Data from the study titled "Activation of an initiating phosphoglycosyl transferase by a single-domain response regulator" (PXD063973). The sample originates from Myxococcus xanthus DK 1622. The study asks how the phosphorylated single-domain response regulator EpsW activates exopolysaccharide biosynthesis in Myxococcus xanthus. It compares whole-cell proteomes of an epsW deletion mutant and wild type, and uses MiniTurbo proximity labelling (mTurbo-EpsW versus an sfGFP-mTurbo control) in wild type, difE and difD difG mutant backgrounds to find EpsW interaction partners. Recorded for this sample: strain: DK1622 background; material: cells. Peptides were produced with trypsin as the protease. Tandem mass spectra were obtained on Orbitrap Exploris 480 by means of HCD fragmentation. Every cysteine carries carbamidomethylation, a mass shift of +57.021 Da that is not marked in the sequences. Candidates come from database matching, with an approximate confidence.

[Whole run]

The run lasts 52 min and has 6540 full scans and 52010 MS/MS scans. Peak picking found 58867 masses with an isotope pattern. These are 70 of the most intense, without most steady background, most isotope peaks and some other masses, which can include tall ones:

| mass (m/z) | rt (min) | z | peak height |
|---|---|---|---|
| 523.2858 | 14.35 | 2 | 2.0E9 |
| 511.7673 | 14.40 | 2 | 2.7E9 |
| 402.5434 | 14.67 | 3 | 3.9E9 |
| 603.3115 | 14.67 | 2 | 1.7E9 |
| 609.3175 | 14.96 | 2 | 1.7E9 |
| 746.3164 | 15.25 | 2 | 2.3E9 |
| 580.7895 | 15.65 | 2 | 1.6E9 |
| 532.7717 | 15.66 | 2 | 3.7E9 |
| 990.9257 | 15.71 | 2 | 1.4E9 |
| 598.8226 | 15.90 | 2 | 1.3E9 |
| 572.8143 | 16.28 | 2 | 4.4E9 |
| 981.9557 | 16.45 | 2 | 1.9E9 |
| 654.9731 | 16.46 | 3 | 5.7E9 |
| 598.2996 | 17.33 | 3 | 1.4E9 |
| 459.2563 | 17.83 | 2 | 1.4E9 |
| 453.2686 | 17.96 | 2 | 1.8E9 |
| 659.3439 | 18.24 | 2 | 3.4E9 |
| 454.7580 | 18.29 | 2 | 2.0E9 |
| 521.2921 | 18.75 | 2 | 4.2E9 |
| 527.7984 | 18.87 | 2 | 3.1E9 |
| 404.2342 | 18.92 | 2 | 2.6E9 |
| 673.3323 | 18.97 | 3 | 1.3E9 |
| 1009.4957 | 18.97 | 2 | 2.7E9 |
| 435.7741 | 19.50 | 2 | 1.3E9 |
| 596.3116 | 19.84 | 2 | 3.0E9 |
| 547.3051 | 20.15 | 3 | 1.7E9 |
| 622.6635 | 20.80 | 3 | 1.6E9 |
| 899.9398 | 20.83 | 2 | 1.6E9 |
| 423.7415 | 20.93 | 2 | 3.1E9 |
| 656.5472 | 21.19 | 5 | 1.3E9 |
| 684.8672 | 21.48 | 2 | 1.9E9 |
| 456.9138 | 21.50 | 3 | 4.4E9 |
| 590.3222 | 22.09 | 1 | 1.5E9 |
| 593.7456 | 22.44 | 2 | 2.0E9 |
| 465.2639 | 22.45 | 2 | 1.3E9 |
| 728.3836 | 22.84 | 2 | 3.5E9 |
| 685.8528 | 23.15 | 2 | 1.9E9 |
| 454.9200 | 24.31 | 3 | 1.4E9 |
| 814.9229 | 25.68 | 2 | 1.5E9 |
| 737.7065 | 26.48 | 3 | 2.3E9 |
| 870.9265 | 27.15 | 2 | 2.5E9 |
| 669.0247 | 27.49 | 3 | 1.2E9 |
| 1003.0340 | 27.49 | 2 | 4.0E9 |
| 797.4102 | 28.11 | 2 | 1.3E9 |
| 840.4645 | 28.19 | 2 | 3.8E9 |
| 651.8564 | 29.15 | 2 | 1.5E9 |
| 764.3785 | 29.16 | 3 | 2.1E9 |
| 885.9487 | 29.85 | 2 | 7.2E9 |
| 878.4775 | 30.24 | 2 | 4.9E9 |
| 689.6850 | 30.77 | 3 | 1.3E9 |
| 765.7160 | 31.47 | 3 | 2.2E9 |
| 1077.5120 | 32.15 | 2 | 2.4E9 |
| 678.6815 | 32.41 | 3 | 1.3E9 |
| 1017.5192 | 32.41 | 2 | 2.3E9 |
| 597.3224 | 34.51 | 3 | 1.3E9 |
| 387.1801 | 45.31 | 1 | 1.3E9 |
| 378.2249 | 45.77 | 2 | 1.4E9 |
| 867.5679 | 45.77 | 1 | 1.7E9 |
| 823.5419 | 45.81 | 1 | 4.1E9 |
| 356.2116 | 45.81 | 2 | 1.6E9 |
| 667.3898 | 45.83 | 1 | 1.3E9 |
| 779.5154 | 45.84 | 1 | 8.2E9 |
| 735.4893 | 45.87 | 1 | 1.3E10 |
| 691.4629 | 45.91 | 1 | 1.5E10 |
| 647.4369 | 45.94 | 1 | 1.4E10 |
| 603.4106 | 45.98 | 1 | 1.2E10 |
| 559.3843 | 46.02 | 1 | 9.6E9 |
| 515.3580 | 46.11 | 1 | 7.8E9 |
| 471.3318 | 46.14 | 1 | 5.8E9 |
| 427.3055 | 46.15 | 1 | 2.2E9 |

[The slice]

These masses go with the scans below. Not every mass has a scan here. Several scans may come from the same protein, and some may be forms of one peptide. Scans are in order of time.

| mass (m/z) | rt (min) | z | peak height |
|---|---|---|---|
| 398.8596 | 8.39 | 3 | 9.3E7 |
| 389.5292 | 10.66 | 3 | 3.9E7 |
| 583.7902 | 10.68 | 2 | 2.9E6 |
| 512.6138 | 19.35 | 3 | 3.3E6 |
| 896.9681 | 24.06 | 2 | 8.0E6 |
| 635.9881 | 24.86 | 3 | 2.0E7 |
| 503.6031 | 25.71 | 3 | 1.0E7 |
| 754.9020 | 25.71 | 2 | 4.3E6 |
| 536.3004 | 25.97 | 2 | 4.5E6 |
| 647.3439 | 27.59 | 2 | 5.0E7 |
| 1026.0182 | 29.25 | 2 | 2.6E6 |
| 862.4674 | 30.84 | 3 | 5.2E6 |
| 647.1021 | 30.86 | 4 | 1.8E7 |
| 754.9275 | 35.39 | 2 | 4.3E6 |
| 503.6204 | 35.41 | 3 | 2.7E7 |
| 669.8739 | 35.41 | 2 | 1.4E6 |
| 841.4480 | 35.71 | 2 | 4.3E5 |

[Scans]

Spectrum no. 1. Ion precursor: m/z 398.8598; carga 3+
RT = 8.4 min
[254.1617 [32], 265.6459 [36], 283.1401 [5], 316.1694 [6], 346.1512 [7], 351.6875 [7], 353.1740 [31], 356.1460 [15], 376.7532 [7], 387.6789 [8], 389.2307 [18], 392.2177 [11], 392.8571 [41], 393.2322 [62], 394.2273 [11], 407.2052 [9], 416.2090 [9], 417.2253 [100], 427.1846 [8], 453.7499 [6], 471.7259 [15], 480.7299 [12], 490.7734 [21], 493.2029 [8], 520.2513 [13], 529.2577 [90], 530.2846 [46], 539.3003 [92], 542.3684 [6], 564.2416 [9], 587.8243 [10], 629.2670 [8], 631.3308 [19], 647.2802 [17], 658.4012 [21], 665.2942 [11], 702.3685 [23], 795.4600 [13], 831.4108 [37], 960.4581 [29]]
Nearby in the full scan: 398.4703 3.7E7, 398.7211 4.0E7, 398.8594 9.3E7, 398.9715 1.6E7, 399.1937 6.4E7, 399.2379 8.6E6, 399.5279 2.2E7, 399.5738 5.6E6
Leading candidate: HPEEATHFAR
Confidence: confident, 99%
From: O-methyltransferase family protein (MXAN_2296, Q1DA06)
Assignments:
265.6459  y4^2+
316.1694  y5^2+
346.1512  b3-H2O
351.6875  y6^2+
353.1740  y9^3+
356.1460  internal-PEE
392.8571  parent-H2O^3+
407.2052  y7-H2O^2+
416.2090  y7^2+
427.1846  internal-PEEA
471.7259  y8-H2O^2+
480.7299  y8^2+
493.2029  b4
520.2513  y9-H2O^2+
529.2577  y9^2+
530.2846  y4
564.2416  b5
631.3308  y5
647.2802  b6-H2O
665.2942  b6
702.3685  y6
831.4108  y7
960.4581  y8

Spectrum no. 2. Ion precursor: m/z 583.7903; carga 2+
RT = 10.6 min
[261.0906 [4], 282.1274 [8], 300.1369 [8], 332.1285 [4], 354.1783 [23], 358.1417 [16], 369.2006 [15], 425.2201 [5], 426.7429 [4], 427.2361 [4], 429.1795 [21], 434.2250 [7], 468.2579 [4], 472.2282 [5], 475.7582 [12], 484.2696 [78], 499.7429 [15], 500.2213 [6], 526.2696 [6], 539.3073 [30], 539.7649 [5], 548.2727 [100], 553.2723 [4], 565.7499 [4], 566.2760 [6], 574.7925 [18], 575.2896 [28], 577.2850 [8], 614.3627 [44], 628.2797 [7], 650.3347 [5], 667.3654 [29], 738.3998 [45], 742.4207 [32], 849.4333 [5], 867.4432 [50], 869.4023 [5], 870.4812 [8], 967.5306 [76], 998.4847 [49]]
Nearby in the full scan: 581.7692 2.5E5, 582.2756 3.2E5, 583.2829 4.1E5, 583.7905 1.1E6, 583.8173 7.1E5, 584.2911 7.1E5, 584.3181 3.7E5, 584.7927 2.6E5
Leading candidate: APMEAQGLHGR
Confidence: confident, 99%
From: O-methyltransferase family protein (MXAN_2296, Q1DA06)
Assignments:
261.0906  internal-ME
282.1274  b3-H2O
300.1369  b3
332.1285  internal-MEA
358.1417  internal-PME
369.2006  y3
425.2201  y8-H2O^2+
429.1795  b4
434.2250  y8^2+
499.7429  y9^2+
500.2213  b5
539.3073  y5
539.7649  y10-NH3^2+
548.2727  y10^2+
574.7925  parent-H2O^2+
628.2797  b6
650.3347  y6-NH3
667.3654  y6
738.3998  y7
849.4333  y8-H2O
867.4432  y8
998.4847  y9
Probably mixed in: AQPQQPAATVR, charge 2, m/z 583.82; its peaks: b5 553.2723, y6 614.3627, y7 742.4207, y8 870.4812, y9 967.5306

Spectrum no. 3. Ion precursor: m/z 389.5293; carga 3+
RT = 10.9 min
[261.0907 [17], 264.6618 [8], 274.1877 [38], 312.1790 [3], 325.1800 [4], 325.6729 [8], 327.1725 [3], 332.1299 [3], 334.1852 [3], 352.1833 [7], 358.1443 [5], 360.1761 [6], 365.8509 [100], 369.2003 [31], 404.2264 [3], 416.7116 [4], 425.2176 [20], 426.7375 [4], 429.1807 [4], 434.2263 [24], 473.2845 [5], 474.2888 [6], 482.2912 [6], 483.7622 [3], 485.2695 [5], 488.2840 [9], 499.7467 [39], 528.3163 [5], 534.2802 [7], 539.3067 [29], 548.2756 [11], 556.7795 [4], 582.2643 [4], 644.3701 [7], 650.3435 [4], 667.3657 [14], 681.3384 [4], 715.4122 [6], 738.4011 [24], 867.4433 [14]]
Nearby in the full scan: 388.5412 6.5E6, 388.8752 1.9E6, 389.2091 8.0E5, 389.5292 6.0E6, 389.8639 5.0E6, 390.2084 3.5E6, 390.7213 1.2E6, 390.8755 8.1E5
Same neutral mass as scan 2, at another charge and at about the same time. Recurring here: scan 2's y3, y5, y6, y7, y8, y8^2+, y9^2+ and y10^2+.
Leading candidate: APMEAQGLHGR
Confidence: confident, 99%
From: O-methyltransferase family protein (MXAN_2296, Q1DA06)
Assignments:
261.0907  internal-ME
325.6729  y6-NH3^2+
332.1299  internal-MEA
334.1852  y6^2+
358.1443  internal-PME
365.8509  y10^3+
369.2003  y3
425.2176  y8-H2O^2+
429.1807  b4
434.2263  y8^2+
499.7467  y9^2+
539.3067  y5
548.2756  y10^2+
650.3435  y6-NH3
667.3657  y6
738.4011  y7
867.4433  y8
Probably mixed in: TTNHAGVVDVR, charge 3, m/z 390.21; its peaks: y2 274.1877, y4 488.2840, b6 582.2643, y6 644.3701, y7 715.4122

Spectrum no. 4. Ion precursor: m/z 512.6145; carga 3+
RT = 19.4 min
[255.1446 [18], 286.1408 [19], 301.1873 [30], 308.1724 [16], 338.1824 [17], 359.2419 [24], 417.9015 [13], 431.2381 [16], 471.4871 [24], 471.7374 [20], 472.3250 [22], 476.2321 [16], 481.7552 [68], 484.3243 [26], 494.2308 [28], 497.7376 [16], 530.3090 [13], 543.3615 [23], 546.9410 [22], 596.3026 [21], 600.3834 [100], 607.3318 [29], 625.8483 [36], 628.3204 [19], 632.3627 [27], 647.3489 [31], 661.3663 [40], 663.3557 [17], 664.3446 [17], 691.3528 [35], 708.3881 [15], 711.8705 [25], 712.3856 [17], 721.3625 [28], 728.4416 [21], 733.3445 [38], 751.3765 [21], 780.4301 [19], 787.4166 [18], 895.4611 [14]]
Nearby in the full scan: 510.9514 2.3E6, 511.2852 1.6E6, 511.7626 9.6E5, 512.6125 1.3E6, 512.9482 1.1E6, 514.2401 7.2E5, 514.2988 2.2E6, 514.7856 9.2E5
Leading candidate: AHVADIGGSQGALLAR
Confidence: confident, 99%
From: O-methyltransferase family protein (MXAN_2296, Q1DA06)
Assignments:
286.1408  internal-VAD
308.1724  b3
359.2419  y3
472.3250  y4
494.2308  b5
543.3615  y5
600.3834  y6
664.3446  b7
721.3625  b8
728.4416  y7

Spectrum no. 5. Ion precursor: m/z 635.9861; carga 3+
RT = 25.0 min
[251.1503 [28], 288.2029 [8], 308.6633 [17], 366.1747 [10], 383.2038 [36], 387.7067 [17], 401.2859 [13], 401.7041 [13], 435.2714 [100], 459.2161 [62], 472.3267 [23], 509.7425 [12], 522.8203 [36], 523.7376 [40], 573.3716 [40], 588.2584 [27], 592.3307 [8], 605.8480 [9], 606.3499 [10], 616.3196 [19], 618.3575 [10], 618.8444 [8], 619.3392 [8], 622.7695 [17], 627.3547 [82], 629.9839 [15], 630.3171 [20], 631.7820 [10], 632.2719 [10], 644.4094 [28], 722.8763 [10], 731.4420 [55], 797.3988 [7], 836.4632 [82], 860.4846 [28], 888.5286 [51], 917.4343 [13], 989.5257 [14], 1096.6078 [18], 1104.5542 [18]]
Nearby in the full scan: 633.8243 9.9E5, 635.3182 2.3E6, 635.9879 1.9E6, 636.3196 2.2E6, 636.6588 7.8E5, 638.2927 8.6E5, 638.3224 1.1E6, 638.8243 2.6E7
Leading candidate: HILHDWDEESATAILR
Confidence: confident, 99%
From: O-methyltransferase family protein (MXAN_2296, Q1DA06)
Assignments:
251.1503  b2
288.2029  y2
308.6633  b5^2+
366.1747  internal-LHD
401.2859  y3
401.7041  b6^2+
459.2161  b7^2+
472.3267  y4
523.7376  b8^2+
573.3716  y5
588.2584  b9^2+
616.3196  b5
622.7695  b10-H2O^2+
629.9839  parent-H2O^3+
630.3171  parent-NH3^3+
644.4094  y6
731.4420  y7
860.4846  y8
917.4343  b7
989.5257  y9
1104.5542  y10

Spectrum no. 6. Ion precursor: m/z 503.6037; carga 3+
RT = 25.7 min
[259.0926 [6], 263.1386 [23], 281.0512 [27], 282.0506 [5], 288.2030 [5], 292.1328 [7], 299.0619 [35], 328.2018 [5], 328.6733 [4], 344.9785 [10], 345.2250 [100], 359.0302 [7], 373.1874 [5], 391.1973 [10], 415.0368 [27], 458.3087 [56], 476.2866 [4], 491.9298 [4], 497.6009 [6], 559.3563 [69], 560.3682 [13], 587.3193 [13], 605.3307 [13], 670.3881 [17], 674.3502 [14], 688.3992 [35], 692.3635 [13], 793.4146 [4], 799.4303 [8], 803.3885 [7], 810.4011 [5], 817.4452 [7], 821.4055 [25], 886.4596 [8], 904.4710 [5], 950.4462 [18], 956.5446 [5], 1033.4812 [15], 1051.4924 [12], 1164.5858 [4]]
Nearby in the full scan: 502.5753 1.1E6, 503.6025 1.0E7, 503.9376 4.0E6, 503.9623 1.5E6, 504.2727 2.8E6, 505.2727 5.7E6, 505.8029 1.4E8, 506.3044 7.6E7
Leading candidate: KFDLTSEETLIGR
Confidence: confident, 99%
From: diguanylate cyclase (MXAN_4029, Q1D565)
Assignments:
259.0926  internal-EE
328.2018  y3-NH3
345.2250  y3
373.1874  b3-H2O
391.1973  b3
458.3087  y4
497.6009  parent-H2O^3+
559.3563  y5
587.3193  b5-H2O
605.3307  b5
670.3881  y6-H2O
674.3502  b6-H2O
688.3992  y6
692.3635  b6
793.4146  a7
799.4303  y7-H2O
803.3885  b7-H2O
817.4452  y7
821.4055  b7
886.4596  y8-H2O
904.4710  y8
950.4462  b8
1033.4812  b9-H2O
1051.4924  b9
1164.5858  b10

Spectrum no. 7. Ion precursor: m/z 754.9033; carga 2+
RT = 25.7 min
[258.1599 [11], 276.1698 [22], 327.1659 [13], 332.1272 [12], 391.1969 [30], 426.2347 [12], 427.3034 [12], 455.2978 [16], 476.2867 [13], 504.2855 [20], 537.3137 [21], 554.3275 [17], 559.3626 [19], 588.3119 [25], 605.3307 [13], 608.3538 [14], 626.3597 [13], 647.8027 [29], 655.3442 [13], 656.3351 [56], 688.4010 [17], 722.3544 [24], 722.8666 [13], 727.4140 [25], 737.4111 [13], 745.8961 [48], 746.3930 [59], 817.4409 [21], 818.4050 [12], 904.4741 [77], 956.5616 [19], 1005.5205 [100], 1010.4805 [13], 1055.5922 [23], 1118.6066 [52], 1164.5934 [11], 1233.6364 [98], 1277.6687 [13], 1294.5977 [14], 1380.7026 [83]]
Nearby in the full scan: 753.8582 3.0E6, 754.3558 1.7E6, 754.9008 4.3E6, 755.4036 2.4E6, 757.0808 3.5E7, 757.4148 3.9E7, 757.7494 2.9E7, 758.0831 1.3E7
The same neutral mass as scan 6, in a different charge state and at about the same time. Shared peaks include scan 6's b3, b5, b10, y5, y6, y7 and y8.
Leading candidate: KFDLTSEETLIGR
Confidence: confident, 99%
From: diguanylate cyclase (MXAN_4029, Q1D565)
Assignments:
258.1599  b2-H2O
276.1698  b2
391.1969  b3
476.2867  a4
504.2855  b4
559.3626  y5
588.3119  b5-NH3
605.3307  b5
688.4010  y6
745.8961  parent-H2O^2+
746.3930  parent-NH3^2+
817.4409  y7
904.4741  y8
1005.5205  y9
1118.6066  y10
1164.5934  b10
1233.6364  y11
1277.6687  b11
1380.7026  y12

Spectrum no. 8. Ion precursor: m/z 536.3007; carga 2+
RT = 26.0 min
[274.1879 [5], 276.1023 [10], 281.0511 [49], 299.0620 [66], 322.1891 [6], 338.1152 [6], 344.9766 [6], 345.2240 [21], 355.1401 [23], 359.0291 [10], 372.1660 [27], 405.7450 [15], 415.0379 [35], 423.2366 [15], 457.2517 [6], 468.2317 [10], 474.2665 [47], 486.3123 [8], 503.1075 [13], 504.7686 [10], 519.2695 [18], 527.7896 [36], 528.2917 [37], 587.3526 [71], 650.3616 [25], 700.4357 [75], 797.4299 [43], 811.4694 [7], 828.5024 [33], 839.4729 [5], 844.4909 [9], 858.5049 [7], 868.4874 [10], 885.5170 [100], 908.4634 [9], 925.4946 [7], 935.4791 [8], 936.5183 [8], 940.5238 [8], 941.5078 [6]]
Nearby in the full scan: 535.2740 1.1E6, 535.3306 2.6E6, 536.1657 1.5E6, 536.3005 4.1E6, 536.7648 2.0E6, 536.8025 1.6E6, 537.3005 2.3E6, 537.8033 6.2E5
Leading candidate: WGQLIEAVR
Confidence: confident, 99%
From: O-methyltransferase family protein (MXAN_2296, Q1DA06)
Assignments:
274.1879  y2
345.2240  y3
355.1401  b3-NH3
372.1660  b3
405.7450  y7-H2O^2+
474.2665  y4
527.7896  parent-NH3^2+
528.2917  parent-NH3^2+ iso1
587.3526  y5
700.4357  y6
811.4694  y7-NH3
828.5024  y7
868.4874  y8-NH3
885.5170  y8

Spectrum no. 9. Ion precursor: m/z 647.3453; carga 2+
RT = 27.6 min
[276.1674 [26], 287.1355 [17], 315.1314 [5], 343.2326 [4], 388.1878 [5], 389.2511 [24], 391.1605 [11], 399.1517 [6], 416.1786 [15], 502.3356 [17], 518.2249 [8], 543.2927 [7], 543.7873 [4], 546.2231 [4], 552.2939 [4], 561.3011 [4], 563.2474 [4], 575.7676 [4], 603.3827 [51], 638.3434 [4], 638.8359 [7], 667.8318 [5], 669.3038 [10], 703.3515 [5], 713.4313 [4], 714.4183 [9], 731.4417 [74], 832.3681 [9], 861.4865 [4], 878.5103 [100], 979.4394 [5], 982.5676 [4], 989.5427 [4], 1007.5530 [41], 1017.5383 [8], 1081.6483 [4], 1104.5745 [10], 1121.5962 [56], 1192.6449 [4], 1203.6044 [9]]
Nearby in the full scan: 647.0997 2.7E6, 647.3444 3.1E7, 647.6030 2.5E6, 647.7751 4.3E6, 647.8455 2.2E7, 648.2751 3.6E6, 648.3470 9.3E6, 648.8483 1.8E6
Leading candidate: TANEFQTLLTR
Confidence: confident, 99%
From: O-methyltransferase family protein (MXAN_2296, Q1DA06)
Assignments:
276.1674  y2
287.1355  b3
315.1314  internal-ANE
389.2511  y3
391.1605  internal-NEF
399.1517  b4-NH3
416.1786  b4
502.3356  y4
546.2231  b5-NH3
552.2939  y9-H2O^2+
561.3011  y9^2+
563.2474  b5
603.3827  y5
638.3434  parent-H2O^2+
638.8359  parent-NH3^2+
713.4313  y6-H2O
714.4183  y6-NH3
731.4417  y6
861.4865  y7-NH3
878.5103  y7
989.5427  y8-H2O
1007.5530  y8
1104.5745  y9-NH3
1121.5962  y9

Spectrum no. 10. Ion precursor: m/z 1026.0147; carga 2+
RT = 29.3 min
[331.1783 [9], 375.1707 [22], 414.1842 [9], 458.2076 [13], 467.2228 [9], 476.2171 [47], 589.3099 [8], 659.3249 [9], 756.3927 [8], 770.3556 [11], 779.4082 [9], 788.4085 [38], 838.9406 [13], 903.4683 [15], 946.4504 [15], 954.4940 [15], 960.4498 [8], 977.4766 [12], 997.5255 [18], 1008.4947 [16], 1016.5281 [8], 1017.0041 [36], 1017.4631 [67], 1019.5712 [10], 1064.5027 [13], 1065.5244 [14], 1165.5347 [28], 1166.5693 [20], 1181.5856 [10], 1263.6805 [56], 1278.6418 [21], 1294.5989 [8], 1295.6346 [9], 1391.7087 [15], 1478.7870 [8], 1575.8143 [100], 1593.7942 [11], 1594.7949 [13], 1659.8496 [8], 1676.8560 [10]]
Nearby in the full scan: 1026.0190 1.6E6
Leading candidate: MDKTPGGTPFPTQLLYER
Confidence: fairly confident, 90%
From: O-methyltransferase family protein (MXAN_2296, Q1DA06)
Assignments:
375.1707  b3
458.2076  b4-H2O
467.2228  y3
476.2171  b4
770.3556  b8-H2O
779.4082  y14-H2O^2+
788.4085  y14^2+
838.9406  y15^2+
1017.0041  parent-H2O^2+
1019.5712  y8
1263.6805  y10
1478.7870  y13
1575.8143  y14
1659.8496  y15-NH3
1676.8560  y15

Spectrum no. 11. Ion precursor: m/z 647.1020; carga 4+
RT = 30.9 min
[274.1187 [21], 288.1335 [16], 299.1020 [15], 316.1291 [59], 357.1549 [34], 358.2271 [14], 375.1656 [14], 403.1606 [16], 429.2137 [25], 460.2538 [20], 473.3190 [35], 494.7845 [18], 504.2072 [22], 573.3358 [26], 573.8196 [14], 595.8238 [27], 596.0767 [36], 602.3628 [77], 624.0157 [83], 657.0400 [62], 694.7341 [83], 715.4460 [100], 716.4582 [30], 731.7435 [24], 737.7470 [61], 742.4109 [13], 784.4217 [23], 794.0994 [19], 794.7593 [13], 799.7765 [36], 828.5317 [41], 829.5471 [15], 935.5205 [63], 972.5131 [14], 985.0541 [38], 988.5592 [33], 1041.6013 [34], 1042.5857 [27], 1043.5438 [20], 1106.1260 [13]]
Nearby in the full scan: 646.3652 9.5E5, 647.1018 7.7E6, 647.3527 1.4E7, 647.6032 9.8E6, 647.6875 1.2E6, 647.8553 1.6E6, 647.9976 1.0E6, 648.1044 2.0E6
Leading candidate: TSWELVGIRPTQAGTCIIEAVKR
Confidence: confident, 99%
From: O-methyltransferase family protein (MXAN_2296, Q1DA06)
Assignments:
274.1187  internal-SW
288.1335  internal-WE-CO
316.1291  internal-WE
357.1549  b3-H2O
358.2271  y6^2+
375.1656  b3
403.1606  internal-SWE
429.2137  internal-WEL
473.3190  y4
494.7845  y8^2+
504.2072  b4
573.8196  y10^2+
602.3628  y5
624.0157  y17^3+
657.0400  y18^3+
694.7341  y19^3+
715.4460  y6
737.7470  y20^3+
799.7765  y21^3+
828.5317  y7
935.5205  y17^2+
985.0541  y18^2+
988.5592  y8
1041.6013  y19^2+
1106.1260  y20^2+

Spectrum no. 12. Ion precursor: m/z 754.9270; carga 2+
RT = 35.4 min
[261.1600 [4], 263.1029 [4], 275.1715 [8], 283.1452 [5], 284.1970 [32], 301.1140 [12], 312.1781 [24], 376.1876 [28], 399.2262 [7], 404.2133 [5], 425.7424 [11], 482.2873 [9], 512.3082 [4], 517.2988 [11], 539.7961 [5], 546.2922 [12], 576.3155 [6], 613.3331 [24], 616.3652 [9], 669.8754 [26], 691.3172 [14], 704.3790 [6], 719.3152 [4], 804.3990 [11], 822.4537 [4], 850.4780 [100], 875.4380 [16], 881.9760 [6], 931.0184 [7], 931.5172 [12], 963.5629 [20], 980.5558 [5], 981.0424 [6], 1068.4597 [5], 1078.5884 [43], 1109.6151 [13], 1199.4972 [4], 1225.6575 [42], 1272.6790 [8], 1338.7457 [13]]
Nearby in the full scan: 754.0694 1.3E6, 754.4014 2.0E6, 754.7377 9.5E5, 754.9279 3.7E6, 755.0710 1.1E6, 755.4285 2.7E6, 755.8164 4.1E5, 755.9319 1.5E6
Leading candidate: GILFDLPHVLEGAK
Confidence: confident, 99%
From: O-methyltransferase family protein (MXAN_2296, Q1DA06)
Assignments:
261.1600  internal-LF
263.1029  internal-FD
275.1715  y3
284.1970  b3
376.1876  internal-LFD
399.2262  internal-VLEG
404.2133  y4
425.7424  y8^2+
482.2873  y9^2+
517.2988  y5
539.7961  y10^2+
546.2922  b5
576.3155  internal-PHVLE
613.3331  y11^2+
616.3652  y6
669.8754  y12^2+
850.4780  y8
963.5629  y9
1078.5884  y10
1225.6575  y11
1338.7457  y12
Probably mixed in: DGQVVIRPIMYIALTYDHR, charge 3, m/z 754.07; its peaks: b3 301.1140, y2 312.1781, y5 691.3172, y6 804.3990, y7 875.4380, b10 1109.6151, b11 1272.6790

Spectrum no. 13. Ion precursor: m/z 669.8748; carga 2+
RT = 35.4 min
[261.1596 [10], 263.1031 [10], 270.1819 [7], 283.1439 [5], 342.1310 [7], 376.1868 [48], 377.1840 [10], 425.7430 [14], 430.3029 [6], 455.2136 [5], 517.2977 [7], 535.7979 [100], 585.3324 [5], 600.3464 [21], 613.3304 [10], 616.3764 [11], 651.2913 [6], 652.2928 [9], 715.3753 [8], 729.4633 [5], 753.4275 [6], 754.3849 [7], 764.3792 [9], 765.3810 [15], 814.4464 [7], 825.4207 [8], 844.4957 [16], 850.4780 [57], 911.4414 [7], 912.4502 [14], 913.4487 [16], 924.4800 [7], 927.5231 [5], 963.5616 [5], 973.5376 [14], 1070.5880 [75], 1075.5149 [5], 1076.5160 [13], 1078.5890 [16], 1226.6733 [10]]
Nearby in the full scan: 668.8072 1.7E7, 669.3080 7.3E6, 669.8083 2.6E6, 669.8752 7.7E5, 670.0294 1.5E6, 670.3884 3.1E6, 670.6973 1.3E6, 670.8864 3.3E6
Compared with scan 12, this peptide measures about 170.10 Da lighter. The two peak together, so the shorter may have broken off the longer in the ion source. Shared peaks include scan 12's y5, y8, y8^2+, y9, y10 and y11^2+. Shifted by that mass: scan 12's b5 to 376.1868 (b3 here).
Leading candidate: LFDLPHVLEGAK
Confidence: confident, 99%
From: O-methyltransferase family protein (MXAN_2296, Q1DA06)
Assignments:
261.1596  b2
376.1868  b3
425.7430  y8^2+
517.2977  y5
613.3304  y11^2+
753.4275  y7
850.4780  y8
963.5616  y9
1078.5890  y10

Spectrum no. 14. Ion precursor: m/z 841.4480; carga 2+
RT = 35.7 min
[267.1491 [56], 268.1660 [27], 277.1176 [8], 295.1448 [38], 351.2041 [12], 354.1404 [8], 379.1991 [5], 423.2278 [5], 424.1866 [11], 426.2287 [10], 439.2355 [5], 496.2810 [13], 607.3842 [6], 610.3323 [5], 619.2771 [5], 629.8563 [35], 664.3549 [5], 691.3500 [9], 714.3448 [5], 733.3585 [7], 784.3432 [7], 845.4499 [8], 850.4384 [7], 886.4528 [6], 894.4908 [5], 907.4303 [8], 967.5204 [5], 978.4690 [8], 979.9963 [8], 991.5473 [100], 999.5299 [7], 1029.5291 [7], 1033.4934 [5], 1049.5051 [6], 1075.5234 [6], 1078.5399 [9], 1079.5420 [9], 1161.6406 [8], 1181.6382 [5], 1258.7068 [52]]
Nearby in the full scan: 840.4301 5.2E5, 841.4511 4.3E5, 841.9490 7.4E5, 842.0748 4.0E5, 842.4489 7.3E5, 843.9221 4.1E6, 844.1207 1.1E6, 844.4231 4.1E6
Leading candidate: FFEPGLPSAEAYLLK
Confidence: fairly confident, 85%
Close rivals: other, doubtful, 15%
From: O-methyltransferase family protein (MXAN_2296, Q1DA06)
Assignments:
267.1491  a2
268.1660  internal-PGL
277.1176  internal-FE
295.1448  b2
424.1866  b3
439.2355  y8-NH3^2+
496.2810  y9^2+
607.3842  y5
619.2771  internal-PSAEAY
629.8563  y12^2+
691.3500  b6
894.4908  y8
991.5473  y9
1075.5234  b10
1161.6406  y11
1258.7068  y12

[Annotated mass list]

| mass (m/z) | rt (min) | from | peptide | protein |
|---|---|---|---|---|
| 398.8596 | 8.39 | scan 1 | HPEEATHFAR | O-methyltransferase family protein (Q1DA06) |
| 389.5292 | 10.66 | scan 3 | APMEAQGLHGR | O-methyltransferase family protein (Q1DA06) |
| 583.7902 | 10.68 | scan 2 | APMEAQGLHGR | O-methyltransferase family protein (Q1DA06) |
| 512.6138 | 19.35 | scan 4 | AHVADIGGSQGALLAR | O-methyltransferase family protein (Q1DA06) |
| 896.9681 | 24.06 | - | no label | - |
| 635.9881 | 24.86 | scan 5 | HILHDWDEESATAILR | O-methyltransferase family protein (Q1DA06) |
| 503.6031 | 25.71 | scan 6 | KFDLTSEETLIGR | diguanylate cyclase (Q1D565) |
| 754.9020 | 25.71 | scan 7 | KFDLTSEETLIGR | diguanylate cyclase (Q1D565) |
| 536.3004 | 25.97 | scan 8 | WGQLIEAVR | O-methyltransferase family protein (Q1DA06) |
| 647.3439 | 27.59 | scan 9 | TANEFQTLLTR | O-methyltransferase family protein (Q1DA06) |
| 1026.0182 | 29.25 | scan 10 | MDKTPGGTPFPTQLLYER | O-methyltransferase family protein (Q1DA06) |
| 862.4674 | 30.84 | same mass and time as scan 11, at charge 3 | TSWELVGIRPTQAGTCIIEAVKR | O-methyltransferase family protein (Q1DA06) |
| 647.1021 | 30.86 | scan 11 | TSWELVGIRPTQAGTCIIEAVKR | O-methyltransferase family protein (Q1DA06) |
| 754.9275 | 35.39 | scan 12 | GILFDLPHVLEGAK | O-methyltransferase family protein (Q1DA06) |
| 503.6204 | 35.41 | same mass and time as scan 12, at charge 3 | GILFDLPHVLEGAK | O-methyltransferase family protein (Q1DA06) |
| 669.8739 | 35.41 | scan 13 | LFDLPHVLEGAK | O-methyltransferase family protein (Q1DA06) |
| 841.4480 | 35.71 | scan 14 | FFEPGLPSAEAYLLK | O-methyltransferase family protein (Q1DA06) |

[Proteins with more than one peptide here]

- Scans 1, 2, 3, 4, 5, 8, 9, 10, 11, 12, 13 and 14: 11 peptides of O-methyltransferase family protein (MXAN_2296, Q1DA06). These scans cover residues 1-18, 115-123, 144-153, 176-191, 201-225, 233-263 and 308-341 of its 341 residues.